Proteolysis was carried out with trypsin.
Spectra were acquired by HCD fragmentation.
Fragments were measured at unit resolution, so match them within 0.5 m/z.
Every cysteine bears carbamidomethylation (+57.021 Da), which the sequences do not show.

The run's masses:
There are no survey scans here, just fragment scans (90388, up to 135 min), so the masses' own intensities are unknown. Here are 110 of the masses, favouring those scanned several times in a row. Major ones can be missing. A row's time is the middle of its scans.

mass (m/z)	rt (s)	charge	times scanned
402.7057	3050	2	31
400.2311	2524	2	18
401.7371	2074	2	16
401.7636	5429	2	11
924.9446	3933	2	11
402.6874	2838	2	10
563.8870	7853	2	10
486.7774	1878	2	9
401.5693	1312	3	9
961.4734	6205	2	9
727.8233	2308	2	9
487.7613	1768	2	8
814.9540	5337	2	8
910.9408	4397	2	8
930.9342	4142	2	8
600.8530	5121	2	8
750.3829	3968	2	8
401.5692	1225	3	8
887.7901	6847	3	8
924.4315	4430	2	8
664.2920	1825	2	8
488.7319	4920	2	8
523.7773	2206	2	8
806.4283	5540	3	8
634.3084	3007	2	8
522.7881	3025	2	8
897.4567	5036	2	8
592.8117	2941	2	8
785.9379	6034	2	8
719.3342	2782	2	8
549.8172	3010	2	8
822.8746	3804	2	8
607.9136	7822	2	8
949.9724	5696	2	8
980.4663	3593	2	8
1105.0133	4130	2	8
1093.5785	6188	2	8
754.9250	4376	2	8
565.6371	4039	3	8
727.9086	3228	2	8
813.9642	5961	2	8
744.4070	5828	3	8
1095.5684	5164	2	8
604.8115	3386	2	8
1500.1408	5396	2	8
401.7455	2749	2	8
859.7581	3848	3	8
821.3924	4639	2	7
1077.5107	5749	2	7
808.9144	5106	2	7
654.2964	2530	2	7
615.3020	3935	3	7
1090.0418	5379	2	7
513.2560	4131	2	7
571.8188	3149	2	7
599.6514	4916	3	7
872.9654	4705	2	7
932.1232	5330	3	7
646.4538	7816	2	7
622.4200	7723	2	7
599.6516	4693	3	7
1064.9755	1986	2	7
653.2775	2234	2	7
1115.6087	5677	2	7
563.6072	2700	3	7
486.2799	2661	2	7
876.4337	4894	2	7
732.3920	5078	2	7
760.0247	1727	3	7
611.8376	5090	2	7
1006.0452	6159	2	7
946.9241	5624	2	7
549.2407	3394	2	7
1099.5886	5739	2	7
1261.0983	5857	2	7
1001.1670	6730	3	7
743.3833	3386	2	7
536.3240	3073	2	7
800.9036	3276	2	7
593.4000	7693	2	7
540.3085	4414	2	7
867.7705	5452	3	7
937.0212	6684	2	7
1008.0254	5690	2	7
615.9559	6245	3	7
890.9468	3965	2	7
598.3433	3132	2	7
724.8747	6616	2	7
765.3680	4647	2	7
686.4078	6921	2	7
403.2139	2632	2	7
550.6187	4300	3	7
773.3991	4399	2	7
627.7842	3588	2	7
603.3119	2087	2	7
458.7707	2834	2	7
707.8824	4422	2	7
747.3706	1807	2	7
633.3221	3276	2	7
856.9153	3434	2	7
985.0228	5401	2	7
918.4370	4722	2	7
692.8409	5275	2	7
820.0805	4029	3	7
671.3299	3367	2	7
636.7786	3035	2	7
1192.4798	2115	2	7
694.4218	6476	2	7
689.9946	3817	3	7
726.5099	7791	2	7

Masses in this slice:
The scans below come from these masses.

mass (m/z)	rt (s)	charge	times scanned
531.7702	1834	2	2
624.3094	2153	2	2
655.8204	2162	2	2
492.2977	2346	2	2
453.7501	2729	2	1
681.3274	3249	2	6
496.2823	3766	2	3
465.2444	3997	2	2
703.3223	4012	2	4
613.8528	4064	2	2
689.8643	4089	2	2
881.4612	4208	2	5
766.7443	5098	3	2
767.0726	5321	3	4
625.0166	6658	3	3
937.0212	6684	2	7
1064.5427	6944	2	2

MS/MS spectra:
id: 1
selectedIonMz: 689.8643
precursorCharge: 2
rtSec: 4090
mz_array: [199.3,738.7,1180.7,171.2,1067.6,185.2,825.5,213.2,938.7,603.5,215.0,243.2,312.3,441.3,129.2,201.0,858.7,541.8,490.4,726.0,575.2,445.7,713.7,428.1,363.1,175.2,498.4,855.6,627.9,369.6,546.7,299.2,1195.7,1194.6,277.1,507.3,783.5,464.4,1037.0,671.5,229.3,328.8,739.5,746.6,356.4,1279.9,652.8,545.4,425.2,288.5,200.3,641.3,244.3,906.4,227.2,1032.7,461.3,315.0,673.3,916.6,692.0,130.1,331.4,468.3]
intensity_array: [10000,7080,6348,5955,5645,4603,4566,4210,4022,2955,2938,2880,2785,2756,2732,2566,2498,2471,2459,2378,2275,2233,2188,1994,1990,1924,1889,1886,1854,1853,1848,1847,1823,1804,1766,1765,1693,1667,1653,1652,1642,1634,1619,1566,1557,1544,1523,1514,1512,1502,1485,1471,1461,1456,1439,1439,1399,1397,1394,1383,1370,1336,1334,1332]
Interpretation: VVLEISPYDTSR [99%]
Peak annotations:
ion	m/z
b2	199.3
y6 or b7	738.7
y10	1180.7
a2	171.2
y9	1067.6
y7	825.5
y8	938.7
b3	312.3
b4	441.3
y3	363.1
y1	175.2
y11	1279.9
y5	641.3

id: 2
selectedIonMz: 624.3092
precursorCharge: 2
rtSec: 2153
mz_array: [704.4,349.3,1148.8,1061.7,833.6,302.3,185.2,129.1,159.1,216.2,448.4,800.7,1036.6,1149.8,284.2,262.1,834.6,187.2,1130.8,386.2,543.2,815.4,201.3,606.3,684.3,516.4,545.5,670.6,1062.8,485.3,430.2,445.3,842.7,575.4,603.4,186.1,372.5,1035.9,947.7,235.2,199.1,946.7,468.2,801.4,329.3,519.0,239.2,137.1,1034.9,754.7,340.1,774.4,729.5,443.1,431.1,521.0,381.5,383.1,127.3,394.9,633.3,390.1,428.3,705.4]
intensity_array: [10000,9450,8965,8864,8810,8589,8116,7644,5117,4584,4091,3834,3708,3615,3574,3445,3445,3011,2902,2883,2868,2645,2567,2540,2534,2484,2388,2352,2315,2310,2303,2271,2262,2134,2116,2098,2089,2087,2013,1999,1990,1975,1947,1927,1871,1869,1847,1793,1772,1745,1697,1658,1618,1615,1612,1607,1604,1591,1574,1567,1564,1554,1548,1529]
Interpretation: VSDLEANAVSKD [99%]
Peak annotations:
ion	m/z
y7	704.4
y3	349.3
y11	1148.8
y10	1061.7
y8	833.6
b3	302.3
a2	159.1
y4	448.4
b8	800.7
y11 13C	1149.8
b3-H2O	284.2
y2	262.1
y8 13C	834.6
b2	187.2
y8-H2O	815.4
a5	516.4
y10 13C	1062.8
y9	946.7
b7	729.5
y6	633.3
y7 13C	705.4

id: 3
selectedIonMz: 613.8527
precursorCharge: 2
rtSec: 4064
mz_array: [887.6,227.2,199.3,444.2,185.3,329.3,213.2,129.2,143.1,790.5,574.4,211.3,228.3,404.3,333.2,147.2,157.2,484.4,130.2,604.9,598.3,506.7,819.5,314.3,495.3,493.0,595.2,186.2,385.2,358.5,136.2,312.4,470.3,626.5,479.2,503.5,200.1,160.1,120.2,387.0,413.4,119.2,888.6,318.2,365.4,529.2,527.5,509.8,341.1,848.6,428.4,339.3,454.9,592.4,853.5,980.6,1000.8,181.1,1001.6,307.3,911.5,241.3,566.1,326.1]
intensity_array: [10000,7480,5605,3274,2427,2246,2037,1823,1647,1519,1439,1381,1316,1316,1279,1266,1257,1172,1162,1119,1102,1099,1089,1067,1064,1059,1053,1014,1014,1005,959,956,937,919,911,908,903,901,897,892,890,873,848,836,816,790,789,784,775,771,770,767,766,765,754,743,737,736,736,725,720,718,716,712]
Interpretation: LLLPTDAVAADK [99%]
Peak annotations:
ion	m/z
y9	887.6
b2	227.2
a2	199.3
y9^2+	444.2
y1-H2O	129.2
y8	790.5
y6	574.4
y4	404.3
y3	333.2
y1	147.2
precursor-H2O^2+	604.9
a3	312.4
y9 13C	888.6

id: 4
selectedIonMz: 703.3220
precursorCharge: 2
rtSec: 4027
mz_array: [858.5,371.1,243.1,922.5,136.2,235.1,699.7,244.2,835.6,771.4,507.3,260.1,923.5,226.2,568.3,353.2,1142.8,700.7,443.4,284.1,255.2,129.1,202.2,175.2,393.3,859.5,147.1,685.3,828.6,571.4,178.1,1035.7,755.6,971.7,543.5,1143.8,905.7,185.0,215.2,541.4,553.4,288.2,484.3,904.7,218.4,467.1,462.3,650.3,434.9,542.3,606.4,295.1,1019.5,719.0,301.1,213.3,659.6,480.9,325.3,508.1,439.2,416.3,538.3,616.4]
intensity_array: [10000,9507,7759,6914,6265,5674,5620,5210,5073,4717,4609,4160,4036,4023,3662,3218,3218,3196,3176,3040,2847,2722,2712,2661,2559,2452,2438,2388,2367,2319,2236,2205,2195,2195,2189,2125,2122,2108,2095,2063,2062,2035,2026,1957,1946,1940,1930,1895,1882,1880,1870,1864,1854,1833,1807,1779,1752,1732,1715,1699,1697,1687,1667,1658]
Interpretation: (fo)-VDQLSNDVNAM(ox)R [80%]
Peak annotations:
ion	m/z
b3	371.1
b2	243.1
y8	922.5
y7	835.6
y4	507.3
y8 13C	923.5
b3-H2O	353.2
y1	175.2
y3	393.3
b6	685.3
b5	571.4
y9	1035.7
a2	215.2
b4	484.3
y5	606.4
y4 13C	508.1

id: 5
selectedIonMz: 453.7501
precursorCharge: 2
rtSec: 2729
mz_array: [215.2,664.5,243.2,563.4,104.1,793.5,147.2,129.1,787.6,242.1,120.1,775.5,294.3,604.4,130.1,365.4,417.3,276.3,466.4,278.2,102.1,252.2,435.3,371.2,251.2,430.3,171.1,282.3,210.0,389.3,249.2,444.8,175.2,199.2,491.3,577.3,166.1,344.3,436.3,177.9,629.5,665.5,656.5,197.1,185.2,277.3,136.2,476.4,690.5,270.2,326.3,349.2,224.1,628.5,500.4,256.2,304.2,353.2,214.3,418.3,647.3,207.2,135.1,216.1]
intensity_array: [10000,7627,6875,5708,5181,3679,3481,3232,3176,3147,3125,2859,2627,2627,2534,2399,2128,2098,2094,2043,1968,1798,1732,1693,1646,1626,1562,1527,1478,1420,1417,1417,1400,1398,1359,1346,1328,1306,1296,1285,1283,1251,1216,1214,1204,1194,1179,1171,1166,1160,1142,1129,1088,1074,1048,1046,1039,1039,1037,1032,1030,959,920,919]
Interpretation: LETPTAFK [99%]
Peak annotations:
ion	m/z
a2	215.2
y6	664.5
b2	243.2
y5	563.4
y7	793.5
y1	147.2
y1-H2O	129.1
imm(F)	120.1
y7-H2O	775.5
y2	294.3
y3	365.4
y2-H2O	276.3
y4	466.4
y5^2+	282.3
precursor-H2O^2+	444.8
b3	344.3
y6 13C	665.5
b3-H2O	326.3

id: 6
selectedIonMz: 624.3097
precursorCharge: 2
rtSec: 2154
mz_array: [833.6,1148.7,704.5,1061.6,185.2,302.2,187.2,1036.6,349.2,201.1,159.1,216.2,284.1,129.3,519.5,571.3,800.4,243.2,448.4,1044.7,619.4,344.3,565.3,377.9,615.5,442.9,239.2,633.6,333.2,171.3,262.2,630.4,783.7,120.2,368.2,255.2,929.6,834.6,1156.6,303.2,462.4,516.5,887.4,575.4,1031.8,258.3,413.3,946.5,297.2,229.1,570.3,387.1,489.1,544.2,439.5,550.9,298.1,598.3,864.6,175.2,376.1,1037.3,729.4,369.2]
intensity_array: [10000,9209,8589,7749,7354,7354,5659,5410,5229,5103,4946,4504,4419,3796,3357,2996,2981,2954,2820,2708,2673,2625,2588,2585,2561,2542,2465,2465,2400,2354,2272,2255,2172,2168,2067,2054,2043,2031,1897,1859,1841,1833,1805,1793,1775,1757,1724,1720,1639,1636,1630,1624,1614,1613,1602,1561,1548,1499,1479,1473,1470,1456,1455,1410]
Same precursor as scan 2 and at about the same time. Shared peaks include that scan's y3, y4, y6, y7, y8, y9, y10 and y11.
Interpretation: VSDLEANAVSKD [99%]
Peak annotations:
ion	m/z
y8	833.6
y11	1148.7
y7	704.5
y10	1061.6
b3	302.2
b2	187.2
y3	349.2
a2	159.1
b3-H2O	284.1
y5	519.5
b8	800.4
y4	448.4
y6	633.6
y2	262.2
y9-NH3	929.6
y8 13C	834.6
a5	516.5
y9	946.5
b5	544.2
b7	729.4

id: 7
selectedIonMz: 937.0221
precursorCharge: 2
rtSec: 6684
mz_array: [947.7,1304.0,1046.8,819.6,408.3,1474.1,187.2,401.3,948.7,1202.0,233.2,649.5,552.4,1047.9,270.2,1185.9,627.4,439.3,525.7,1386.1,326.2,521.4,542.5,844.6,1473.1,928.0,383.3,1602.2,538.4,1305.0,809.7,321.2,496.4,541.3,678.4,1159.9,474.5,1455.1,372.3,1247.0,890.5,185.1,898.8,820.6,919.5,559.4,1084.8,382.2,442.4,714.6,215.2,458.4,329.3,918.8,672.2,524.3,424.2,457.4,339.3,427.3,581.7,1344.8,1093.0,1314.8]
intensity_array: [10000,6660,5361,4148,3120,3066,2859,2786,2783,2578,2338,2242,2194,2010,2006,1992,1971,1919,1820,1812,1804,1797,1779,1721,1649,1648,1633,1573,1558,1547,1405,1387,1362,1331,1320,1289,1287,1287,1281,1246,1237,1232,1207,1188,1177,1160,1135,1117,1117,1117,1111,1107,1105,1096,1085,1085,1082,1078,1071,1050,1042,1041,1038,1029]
Interpretation: SAIGAGLGSLVGAGIGALSSSK [99%]
Peak annotations:
ion	m/z
y11	947.7
y15	1304.0
y12	1046.8
y9	819.6
y4	408.3
y17	1474.1
y11 13C	948.7
y7	649.5
b7-H2O	552.4
y12 13C	1047.9
b8	627.4
b6-H2O	439.3
y5	521.4
a7	542.5
y19	1602.2
y15 13C	1305.0
b10-H2O	809.7
y3	321.2
y13	1159.9
y11^2+	474.5
a5	372.3
y14	1247.0
y10	890.5
y9 13C	820.6
b5-H2O	382.2
b9	714.6
b4	329.3
b6	457.4

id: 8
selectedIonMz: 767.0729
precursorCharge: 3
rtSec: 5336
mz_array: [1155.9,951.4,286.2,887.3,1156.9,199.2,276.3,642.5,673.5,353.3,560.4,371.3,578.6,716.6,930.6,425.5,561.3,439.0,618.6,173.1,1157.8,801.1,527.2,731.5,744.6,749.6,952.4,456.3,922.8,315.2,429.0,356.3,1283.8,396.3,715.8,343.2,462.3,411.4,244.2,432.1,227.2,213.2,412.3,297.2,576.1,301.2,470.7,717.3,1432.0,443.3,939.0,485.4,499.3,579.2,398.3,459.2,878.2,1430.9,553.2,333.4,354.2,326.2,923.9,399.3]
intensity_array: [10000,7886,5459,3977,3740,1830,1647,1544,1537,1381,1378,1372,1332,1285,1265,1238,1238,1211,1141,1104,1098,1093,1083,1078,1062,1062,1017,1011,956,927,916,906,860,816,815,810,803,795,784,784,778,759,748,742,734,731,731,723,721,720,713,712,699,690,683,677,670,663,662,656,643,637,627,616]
Interpretation: GDLLGAN(deam)GGIFKPQGEALGAVASR [85%]
Peak annotations:
ion	m/z
y12	1155.9
y20^2+	951.4
b3	286.2
y18^2+	887.3
y12 13C	1156.9
b7 or y13^2+	642.5
y7	673.5
y6	560.4
a4	371.3
y12^2+	578.6
y10	930.6
b2	173.1
y16^2+	801.1
b6	527.2
y8	744.6
b5	456.3
y19^2+	922.8
y3-H2O	315.2
y13	1283.8
y14^2+	715.8
y2-H2O	244.2
y14 13C	1432.0
y5-H2O	485.4
a6	499.3
y14	1430.9
y3	333.4

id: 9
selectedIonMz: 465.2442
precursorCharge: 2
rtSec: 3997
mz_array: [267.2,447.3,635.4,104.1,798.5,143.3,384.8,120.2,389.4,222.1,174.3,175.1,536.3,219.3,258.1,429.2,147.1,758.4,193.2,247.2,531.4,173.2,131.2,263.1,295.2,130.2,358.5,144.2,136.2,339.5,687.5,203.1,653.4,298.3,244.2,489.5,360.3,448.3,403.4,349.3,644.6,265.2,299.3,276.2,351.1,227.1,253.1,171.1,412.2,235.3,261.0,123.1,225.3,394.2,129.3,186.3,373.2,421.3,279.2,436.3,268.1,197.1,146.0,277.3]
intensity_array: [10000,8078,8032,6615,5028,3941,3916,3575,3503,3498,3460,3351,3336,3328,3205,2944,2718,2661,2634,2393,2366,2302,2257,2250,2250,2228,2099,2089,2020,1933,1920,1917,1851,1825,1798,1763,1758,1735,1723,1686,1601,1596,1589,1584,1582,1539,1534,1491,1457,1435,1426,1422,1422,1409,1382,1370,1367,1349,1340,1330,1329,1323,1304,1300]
Interpretation: MYVFLEK [99%]
Peak annotations:
ion	m/z
a2	267.2
y5	635.4
y6	798.5
imm(F)	120.2
y3	389.4
y4	536.3
y1	147.1
b2	295.2
y1-NH3	130.2
imm(Y)	136.2
y2	276.2
b3	394.2

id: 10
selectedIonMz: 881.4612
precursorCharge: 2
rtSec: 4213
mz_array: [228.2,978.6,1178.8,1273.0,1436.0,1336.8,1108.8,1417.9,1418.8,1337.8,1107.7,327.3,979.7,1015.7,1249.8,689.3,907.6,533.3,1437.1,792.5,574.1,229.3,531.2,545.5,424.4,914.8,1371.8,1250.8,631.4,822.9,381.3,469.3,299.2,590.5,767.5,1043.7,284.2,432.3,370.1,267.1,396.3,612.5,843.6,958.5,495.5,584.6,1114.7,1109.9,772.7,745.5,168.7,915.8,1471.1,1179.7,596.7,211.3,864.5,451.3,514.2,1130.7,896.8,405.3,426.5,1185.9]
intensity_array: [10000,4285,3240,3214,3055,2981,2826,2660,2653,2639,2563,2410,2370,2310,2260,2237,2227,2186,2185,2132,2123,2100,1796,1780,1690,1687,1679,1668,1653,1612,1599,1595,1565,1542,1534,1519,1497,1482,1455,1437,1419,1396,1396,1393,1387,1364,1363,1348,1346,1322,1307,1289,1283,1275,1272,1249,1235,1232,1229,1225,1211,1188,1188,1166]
Interpretation: VQVVSAAEAAM(ox)VGGSITR [99%]
Peak annotations:
ion	m/z
b2	228.2
y10	978.6
y12	1178.8
y15	1436.0
y14	1336.8
y14 13C	1337.8
y11	1107.7
b3	327.3
y10 13C	979.7
y13	1249.8
y7	689.3
y9	907.6
y5	533.3
y15 13C	1437.1
y13 13C	1250.8
a3	299.2
y6	590.5
b8-NH3	767.5
b5-H2O	495.5
b6	584.6
y12 13C	1179.7
b2-NH3	211.3
b4	426.5

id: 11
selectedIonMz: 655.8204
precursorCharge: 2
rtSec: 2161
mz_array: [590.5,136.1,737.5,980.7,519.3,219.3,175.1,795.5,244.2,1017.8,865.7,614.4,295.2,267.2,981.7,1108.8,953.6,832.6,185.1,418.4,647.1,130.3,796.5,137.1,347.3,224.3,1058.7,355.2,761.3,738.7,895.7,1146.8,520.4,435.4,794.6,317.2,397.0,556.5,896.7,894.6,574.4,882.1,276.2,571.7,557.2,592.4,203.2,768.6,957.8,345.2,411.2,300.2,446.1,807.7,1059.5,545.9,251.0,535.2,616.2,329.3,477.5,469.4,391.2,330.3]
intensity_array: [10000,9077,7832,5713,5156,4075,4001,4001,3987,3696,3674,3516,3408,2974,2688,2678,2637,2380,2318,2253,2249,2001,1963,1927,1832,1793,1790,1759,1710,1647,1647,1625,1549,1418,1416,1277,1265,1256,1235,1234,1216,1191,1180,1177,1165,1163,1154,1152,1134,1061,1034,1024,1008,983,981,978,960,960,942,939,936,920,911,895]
Interpretation: TTQDQFATAATR [99%]
Peak annotations:
ion	m/z
y6	590.5
y7	737.5
y9	980.7
y5	519.3
y1 or a2	175.1
y8	865.7
y9 13C	981.7
y10	1108.8
b2-H2O	185.1
y4	418.4
precursor-H2O^2+	647.1
y3	347.3
y5 13C	520.4
b5	574.4
y2	276.2
b5-NH3	557.2
b2	203.2
b4	446.1
y3-H2O	329.3

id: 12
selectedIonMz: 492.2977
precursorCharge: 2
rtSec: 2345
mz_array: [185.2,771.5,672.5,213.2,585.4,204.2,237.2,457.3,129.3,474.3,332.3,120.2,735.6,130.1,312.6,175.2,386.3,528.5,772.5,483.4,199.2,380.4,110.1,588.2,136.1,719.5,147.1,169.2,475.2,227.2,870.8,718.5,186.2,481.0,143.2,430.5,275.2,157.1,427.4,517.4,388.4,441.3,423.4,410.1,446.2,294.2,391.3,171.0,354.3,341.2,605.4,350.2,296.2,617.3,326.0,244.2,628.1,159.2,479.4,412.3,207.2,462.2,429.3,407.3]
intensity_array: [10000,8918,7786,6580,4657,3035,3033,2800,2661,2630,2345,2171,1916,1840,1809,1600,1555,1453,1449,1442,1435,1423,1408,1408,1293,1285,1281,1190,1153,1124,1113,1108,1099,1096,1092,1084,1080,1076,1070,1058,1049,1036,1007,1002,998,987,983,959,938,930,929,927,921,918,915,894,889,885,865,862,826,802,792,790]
Interpretation: LVVSGPVGAGK [99%]
Peak annotations:
ion	m/z
a2	185.2
y9	771.5
y8	672.5
b2	213.2
y7	585.4
y2	204.2
y1-H2O	129.3
y4	332.3
y9^2+	386.3
y6	528.5
y9 13C	772.5
precursor-H2O^2+	483.4
y3	275.2

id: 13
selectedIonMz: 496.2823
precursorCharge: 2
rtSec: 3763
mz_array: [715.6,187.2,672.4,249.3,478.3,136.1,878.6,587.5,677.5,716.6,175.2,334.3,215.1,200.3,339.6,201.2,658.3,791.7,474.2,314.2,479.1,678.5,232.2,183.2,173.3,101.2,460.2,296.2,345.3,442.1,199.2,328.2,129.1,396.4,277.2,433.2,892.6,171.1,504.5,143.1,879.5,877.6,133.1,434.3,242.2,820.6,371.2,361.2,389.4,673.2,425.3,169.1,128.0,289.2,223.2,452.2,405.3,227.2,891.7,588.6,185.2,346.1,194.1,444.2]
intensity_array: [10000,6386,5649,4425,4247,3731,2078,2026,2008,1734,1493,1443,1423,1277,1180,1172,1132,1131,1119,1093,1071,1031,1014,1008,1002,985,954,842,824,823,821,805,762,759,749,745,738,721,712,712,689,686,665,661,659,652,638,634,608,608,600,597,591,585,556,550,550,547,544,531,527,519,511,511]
Interpretation: LYGALLEGR [99%]
Peak annotations:
ion	m/z
y7	715.6
a2	249.3
imm(Y)	136.1
y8	878.6
y5	587.5
y7 13C	716.6
y1	175.2
b3	334.3
y2-NH3	215.1
y6	658.3
y4	474.2
y2	232.2
b2	277.2
y8 13C	879.5
y3	361.2
b4	405.3
y5 13C	588.6

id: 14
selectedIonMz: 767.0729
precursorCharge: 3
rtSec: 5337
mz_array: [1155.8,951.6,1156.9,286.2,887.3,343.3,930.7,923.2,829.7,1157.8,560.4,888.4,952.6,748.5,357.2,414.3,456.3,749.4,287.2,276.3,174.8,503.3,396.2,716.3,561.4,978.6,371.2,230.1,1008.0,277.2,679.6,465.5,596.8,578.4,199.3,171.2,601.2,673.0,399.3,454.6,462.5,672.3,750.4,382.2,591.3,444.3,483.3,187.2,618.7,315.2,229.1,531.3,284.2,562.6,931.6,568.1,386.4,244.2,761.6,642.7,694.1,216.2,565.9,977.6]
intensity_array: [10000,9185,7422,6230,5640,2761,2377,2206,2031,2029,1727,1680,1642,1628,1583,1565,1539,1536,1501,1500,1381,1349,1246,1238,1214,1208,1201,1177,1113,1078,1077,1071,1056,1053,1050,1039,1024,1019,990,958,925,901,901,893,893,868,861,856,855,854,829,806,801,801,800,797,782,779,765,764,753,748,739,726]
Same precursor as scan 8 and at about the same time. Recurring here: that scan's b3, b5, y6, y12, y12^2+ and y18^2+.
Interpretation: GDLLGAN(deam)GGIFKPQGEALGAVASR [65%] / GDLLGANGGIFKPQ(deam)GEALGAVASR [10%]
Peak annotations (best match):
ion	m/z
y12	1155.8
y12 13C	1156.9
b3	286.2
y18^2+	887.3
y17^2+	829.7
y6	560.4
b5	456.3
y5	503.3
y12^2+	578.4
b4	399.3
y2-H2O	244.2
y13^2+	642.7

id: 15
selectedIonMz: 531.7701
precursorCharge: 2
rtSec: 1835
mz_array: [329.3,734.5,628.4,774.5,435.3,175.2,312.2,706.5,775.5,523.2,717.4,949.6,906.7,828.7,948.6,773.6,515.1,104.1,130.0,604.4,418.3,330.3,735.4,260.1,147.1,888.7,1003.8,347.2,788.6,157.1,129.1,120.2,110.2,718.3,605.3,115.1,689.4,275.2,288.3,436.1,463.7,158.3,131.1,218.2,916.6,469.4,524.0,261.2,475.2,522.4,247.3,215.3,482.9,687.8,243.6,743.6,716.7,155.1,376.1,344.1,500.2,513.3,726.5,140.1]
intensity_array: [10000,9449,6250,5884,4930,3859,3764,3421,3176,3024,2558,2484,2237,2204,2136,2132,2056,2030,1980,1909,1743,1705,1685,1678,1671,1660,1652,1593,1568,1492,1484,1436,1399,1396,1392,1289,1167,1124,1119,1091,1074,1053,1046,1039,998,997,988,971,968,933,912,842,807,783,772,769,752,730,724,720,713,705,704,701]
Interpretation: RYDLGEPGR [99%]
Peak annotations:
ion	m/z
y3	329.3
b6	734.5
y6	628.4
b3	435.3
y1	175.2
precursor-H2O^2+	523.2
b6-NH3	717.4
y8	906.7
b3-NH3	418.3
b6 13C	735.4
y1-H2O	157.1
a1	129.1
b6-NH3 13C	718.3
y7	743.6
y7-NH3	726.5

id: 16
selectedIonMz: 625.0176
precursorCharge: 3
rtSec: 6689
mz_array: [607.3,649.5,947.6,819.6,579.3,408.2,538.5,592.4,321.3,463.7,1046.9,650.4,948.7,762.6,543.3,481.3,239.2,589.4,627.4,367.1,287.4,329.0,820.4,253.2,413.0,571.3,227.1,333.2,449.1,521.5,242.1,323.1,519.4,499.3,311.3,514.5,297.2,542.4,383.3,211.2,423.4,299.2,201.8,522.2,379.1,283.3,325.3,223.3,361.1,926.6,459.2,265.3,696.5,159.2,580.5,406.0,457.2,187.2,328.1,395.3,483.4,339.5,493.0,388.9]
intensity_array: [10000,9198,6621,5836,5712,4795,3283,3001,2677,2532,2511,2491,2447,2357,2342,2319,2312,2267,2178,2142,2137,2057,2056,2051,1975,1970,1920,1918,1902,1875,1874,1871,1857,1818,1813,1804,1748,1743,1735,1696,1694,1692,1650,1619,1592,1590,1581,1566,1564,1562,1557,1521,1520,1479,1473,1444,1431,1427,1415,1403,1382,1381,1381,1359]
Same neutral mass as scan 7, at another charge and at about the same time. Shared peaks include scan 7's b8, y3, y4, y5, y7, y9 and y11.
Interpretation: SAIGAGLGSLVGAGIGALSSSK [99%]
Peak annotations:
ion	m/z
y7	649.5
y11	947.6
y9	819.6
y4	408.2
y6	592.4
y3	321.3
y7 13C	650.4
y11 13C	948.7
y8	762.6
b8	627.4
y9 13C	820.4
y5	521.5
a7	542.4
y7^2+	325.3
b11	926.6
b9-H2O	696.5
b2	159.2

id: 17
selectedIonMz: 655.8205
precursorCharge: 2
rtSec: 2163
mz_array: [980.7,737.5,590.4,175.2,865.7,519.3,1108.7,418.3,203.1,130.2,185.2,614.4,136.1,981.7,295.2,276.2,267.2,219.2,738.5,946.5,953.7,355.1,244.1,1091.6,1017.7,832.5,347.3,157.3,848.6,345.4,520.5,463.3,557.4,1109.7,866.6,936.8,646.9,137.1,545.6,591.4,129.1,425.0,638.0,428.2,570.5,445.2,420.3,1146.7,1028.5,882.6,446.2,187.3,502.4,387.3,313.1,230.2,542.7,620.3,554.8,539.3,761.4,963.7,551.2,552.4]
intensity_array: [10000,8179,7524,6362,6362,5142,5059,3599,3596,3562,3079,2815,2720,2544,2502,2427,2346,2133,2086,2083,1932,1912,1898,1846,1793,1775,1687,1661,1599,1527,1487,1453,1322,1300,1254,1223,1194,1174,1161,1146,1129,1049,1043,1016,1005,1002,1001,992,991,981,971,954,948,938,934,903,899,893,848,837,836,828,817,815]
Same precursor as scan 11 and at about the same time. Recurring here: that scan's y3, y4, y5, y6, y7, y8, y9 and y10.
Interpretation: TTQDQFATAATR [99%]
Peak annotations:
ion	m/z
y9	980.7
y7	737.5
y6	590.4
y1 or a2	175.2
y8	865.7
y5	519.3
y10	1108.7
y4	418.3
b2	203.1
b2-H2O	185.2
y9 13C	981.7
y2	276.2
y7 13C	738.5
b9-H2O	946.5
y10-NH3	1091.6
y3	347.3
y1-H2O	157.3
y5 13C	520.5
b5-NH3	557.4
y10 13C	1109.7
y8 13C	866.6
precursor-H2O^2+	646.9
y6 13C	591.4
b4-H2O	428.2
y5-NH3	502.4
b3-H2O	313.1

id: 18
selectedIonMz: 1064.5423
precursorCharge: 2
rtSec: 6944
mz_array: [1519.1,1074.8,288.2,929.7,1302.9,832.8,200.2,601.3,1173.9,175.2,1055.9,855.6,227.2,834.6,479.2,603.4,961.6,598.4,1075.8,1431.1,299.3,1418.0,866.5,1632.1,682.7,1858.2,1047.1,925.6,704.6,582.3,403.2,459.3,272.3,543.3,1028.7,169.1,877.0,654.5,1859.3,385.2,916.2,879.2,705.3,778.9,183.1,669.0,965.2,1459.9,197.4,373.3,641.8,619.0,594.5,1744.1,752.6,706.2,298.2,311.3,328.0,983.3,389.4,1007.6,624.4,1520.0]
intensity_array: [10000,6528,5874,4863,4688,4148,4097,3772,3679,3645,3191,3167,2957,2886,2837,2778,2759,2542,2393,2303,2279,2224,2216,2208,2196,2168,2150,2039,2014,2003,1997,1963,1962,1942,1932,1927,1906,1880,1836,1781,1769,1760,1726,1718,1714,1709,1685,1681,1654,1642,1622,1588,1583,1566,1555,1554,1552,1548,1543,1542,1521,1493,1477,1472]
Interpretation: AQAPEITDEVLEQTLSDLR [99%]
Peak annotations:
ion	m/z
y13	1519.1
y9	1074.8
y2	288.2
y16^2+	929.7
y11	1302.9
y7	832.8
b2	200.2
y10	1173.9
y1	175.2
precursor-H2O^2+	1055.9
b5-H2O	479.2
y5	603.4
y8	961.6
y9 13C	1075.8
y12	1418.0
y14	1632.1
y16	1858.2
y6	704.6
y3	403.2
y16 13C	1859.3
b2-NH3	183.1
y17^2+	965.2
y15-NH3	1744.1
y13 13C	1520.0

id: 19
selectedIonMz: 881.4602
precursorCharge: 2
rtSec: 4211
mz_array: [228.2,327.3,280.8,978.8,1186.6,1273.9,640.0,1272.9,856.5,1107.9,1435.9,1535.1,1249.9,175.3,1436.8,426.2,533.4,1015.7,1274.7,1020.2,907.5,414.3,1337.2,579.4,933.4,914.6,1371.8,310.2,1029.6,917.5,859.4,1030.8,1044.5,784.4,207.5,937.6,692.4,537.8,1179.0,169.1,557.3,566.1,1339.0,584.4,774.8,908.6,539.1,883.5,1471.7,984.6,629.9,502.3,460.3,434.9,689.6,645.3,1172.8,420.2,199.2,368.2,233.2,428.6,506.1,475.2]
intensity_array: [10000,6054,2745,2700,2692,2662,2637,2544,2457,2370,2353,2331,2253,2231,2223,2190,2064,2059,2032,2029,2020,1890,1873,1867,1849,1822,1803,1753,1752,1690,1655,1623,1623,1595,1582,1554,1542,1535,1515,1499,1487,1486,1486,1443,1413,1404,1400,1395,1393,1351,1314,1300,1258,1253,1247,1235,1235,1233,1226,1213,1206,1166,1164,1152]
The same precursor as scan 10 and at about the same time. Recurring here: that scan's y5, y7, y9, y10, y11, y12, y13 and y15.
Interpretation: VQVVSAAEAAM(ox)VGGSITR [99%]
Peak annotations:
ion	m/z
b2	228.2
b3	327.3
y10	978.8
y11	1107.9
y15	1435.9
y16	1535.1
y13	1249.9
y1	175.3
y15 13C	1436.8
b4	426.2
y5	533.4
y9	907.5
b3-NH3	310.2
b8	784.4
y12	1179.0
b6	584.4
y7	689.6
b12	1172.8

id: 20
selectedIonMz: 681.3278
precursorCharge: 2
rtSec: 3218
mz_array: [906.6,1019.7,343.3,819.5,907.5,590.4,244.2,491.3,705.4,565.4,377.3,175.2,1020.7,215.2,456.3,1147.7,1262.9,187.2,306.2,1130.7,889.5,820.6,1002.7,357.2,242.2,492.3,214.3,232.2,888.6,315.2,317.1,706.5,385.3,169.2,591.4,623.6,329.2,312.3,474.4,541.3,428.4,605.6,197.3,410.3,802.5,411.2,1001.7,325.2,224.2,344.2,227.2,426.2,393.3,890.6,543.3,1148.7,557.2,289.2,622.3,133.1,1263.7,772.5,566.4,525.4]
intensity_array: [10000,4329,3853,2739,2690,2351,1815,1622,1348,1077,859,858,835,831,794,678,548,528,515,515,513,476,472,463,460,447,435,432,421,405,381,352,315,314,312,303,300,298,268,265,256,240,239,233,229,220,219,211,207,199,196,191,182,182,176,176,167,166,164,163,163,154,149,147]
Interpretation: VDQLSNDVNAMR [99%]
Peak annotations:
ion	m/z
y8	906.6
y9	1019.7
b3	343.3
y7	819.5
y8 13C	907.5
y5	590.4
y4	491.3
y6	705.4
y10-H2O^2+	565.4
y3	377.3
y1	175.2
y9 13C	1020.7
b2	215.2
b4	456.3
y10	1147.7
a2	187.2
y2	306.2
y10-NH3	1130.7
y8-NH3	889.5
y7 13C	820.6
y4 13C	492.3
y8-H2O	888.6
a3	315.2
y6 13C	706.5
y5 13C	591.4
a4	428.4
b2-H2O	197.3
y7^2+	410.3
y7-NH3	802.5
y9-H2O	1001.7
b3-H2O	325.2
y8-NH3 13C	890.6
b5	543.3
y10 13C	1148.7
b7	772.5
b5-H2O	525.4

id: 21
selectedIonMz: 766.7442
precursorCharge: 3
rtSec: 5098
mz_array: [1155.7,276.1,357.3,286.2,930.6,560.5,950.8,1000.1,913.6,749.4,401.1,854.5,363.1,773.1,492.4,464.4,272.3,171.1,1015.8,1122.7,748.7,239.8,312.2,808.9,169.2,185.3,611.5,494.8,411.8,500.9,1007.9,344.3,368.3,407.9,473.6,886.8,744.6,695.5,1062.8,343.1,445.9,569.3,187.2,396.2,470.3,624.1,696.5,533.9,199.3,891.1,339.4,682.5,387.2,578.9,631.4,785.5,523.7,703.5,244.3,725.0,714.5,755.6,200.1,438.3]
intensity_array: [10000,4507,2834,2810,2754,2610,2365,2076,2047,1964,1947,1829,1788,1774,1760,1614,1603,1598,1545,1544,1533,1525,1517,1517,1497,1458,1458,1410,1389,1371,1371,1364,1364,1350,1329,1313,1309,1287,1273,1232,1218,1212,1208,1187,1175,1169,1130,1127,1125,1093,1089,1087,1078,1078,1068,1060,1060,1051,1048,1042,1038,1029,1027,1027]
Compared with scan 8, the neutral mass is about 0.99 Da lighter. The peaks in common include scan 8's b3, y6, y8, y10 and y12.
Interpretation: GDLLGANGGIFKPQGEALGAVASR [90%]
Peak annotations:
ion	m/z
y12	1155.7
b3	286.2
y10	930.6
y6	560.5
y20^2+	950.8
y18^2+	886.8
y8	744.6
b23^2+	1062.8
b9	755.6
b5-H2O	438.3

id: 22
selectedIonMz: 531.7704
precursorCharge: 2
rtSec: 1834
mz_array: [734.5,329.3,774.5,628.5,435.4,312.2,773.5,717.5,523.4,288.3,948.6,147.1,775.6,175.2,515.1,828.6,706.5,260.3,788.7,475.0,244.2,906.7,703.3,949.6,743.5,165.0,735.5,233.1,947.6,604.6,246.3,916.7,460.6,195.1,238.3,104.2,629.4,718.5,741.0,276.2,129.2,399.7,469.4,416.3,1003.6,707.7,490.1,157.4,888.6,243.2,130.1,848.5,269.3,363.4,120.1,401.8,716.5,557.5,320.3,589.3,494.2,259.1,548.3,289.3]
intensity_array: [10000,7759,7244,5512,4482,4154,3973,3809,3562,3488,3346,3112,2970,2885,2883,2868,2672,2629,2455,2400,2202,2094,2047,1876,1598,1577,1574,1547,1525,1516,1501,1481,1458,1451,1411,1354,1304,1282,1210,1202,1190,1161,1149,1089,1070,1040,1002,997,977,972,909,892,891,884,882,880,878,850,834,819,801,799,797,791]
Same precursor as scan 15 and at about the same time. Shared peaks include scan 15's b3, b6, y1, y3, y6, y7 and y8.
Interpretation: RYDLGEPGR [99%]
Peak annotations:
ion	m/z
b6	734.5
y3	329.3
y6	628.5
b3	435.4
y1	175.2
y8	906.7
y7	743.5
b6 13C	735.5
y6 13C	629.4
a1	129.2
b8	888.6
b6-H2O	716.5
b2	320.3
b4	548.3

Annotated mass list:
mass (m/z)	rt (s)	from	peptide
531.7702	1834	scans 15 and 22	RYDLGEPGR
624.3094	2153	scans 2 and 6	VSDLEANAVSKD
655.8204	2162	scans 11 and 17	TTQDQFATAATR
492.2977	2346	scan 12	LVVSGPVGAGK
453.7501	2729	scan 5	LETPTAFK
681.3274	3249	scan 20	VDQLSNDVNAMR
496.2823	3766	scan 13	LYGALLEGR
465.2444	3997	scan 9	MYVFLEK
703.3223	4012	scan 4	(fo)-VDQLSNDVNAM(ox)R (uncertain)
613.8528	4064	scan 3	LLLPTDAVAADK
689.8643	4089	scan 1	VVLEISPYDTSR
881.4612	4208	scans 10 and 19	VQVVSAAEAAM(ox)VGGSITR
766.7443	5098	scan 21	GDLLGANGGIFKPQGEALGAVASR
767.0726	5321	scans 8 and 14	GDLLGAN(deam)GGIFKPQGEALGAVASR
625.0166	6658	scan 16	SAIGAGLGSLVGAGIGALSSSK
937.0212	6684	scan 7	SAIGAGLGSLVGAGIGALSSSK
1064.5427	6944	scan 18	AQAPEITDEVLEQTLSDLR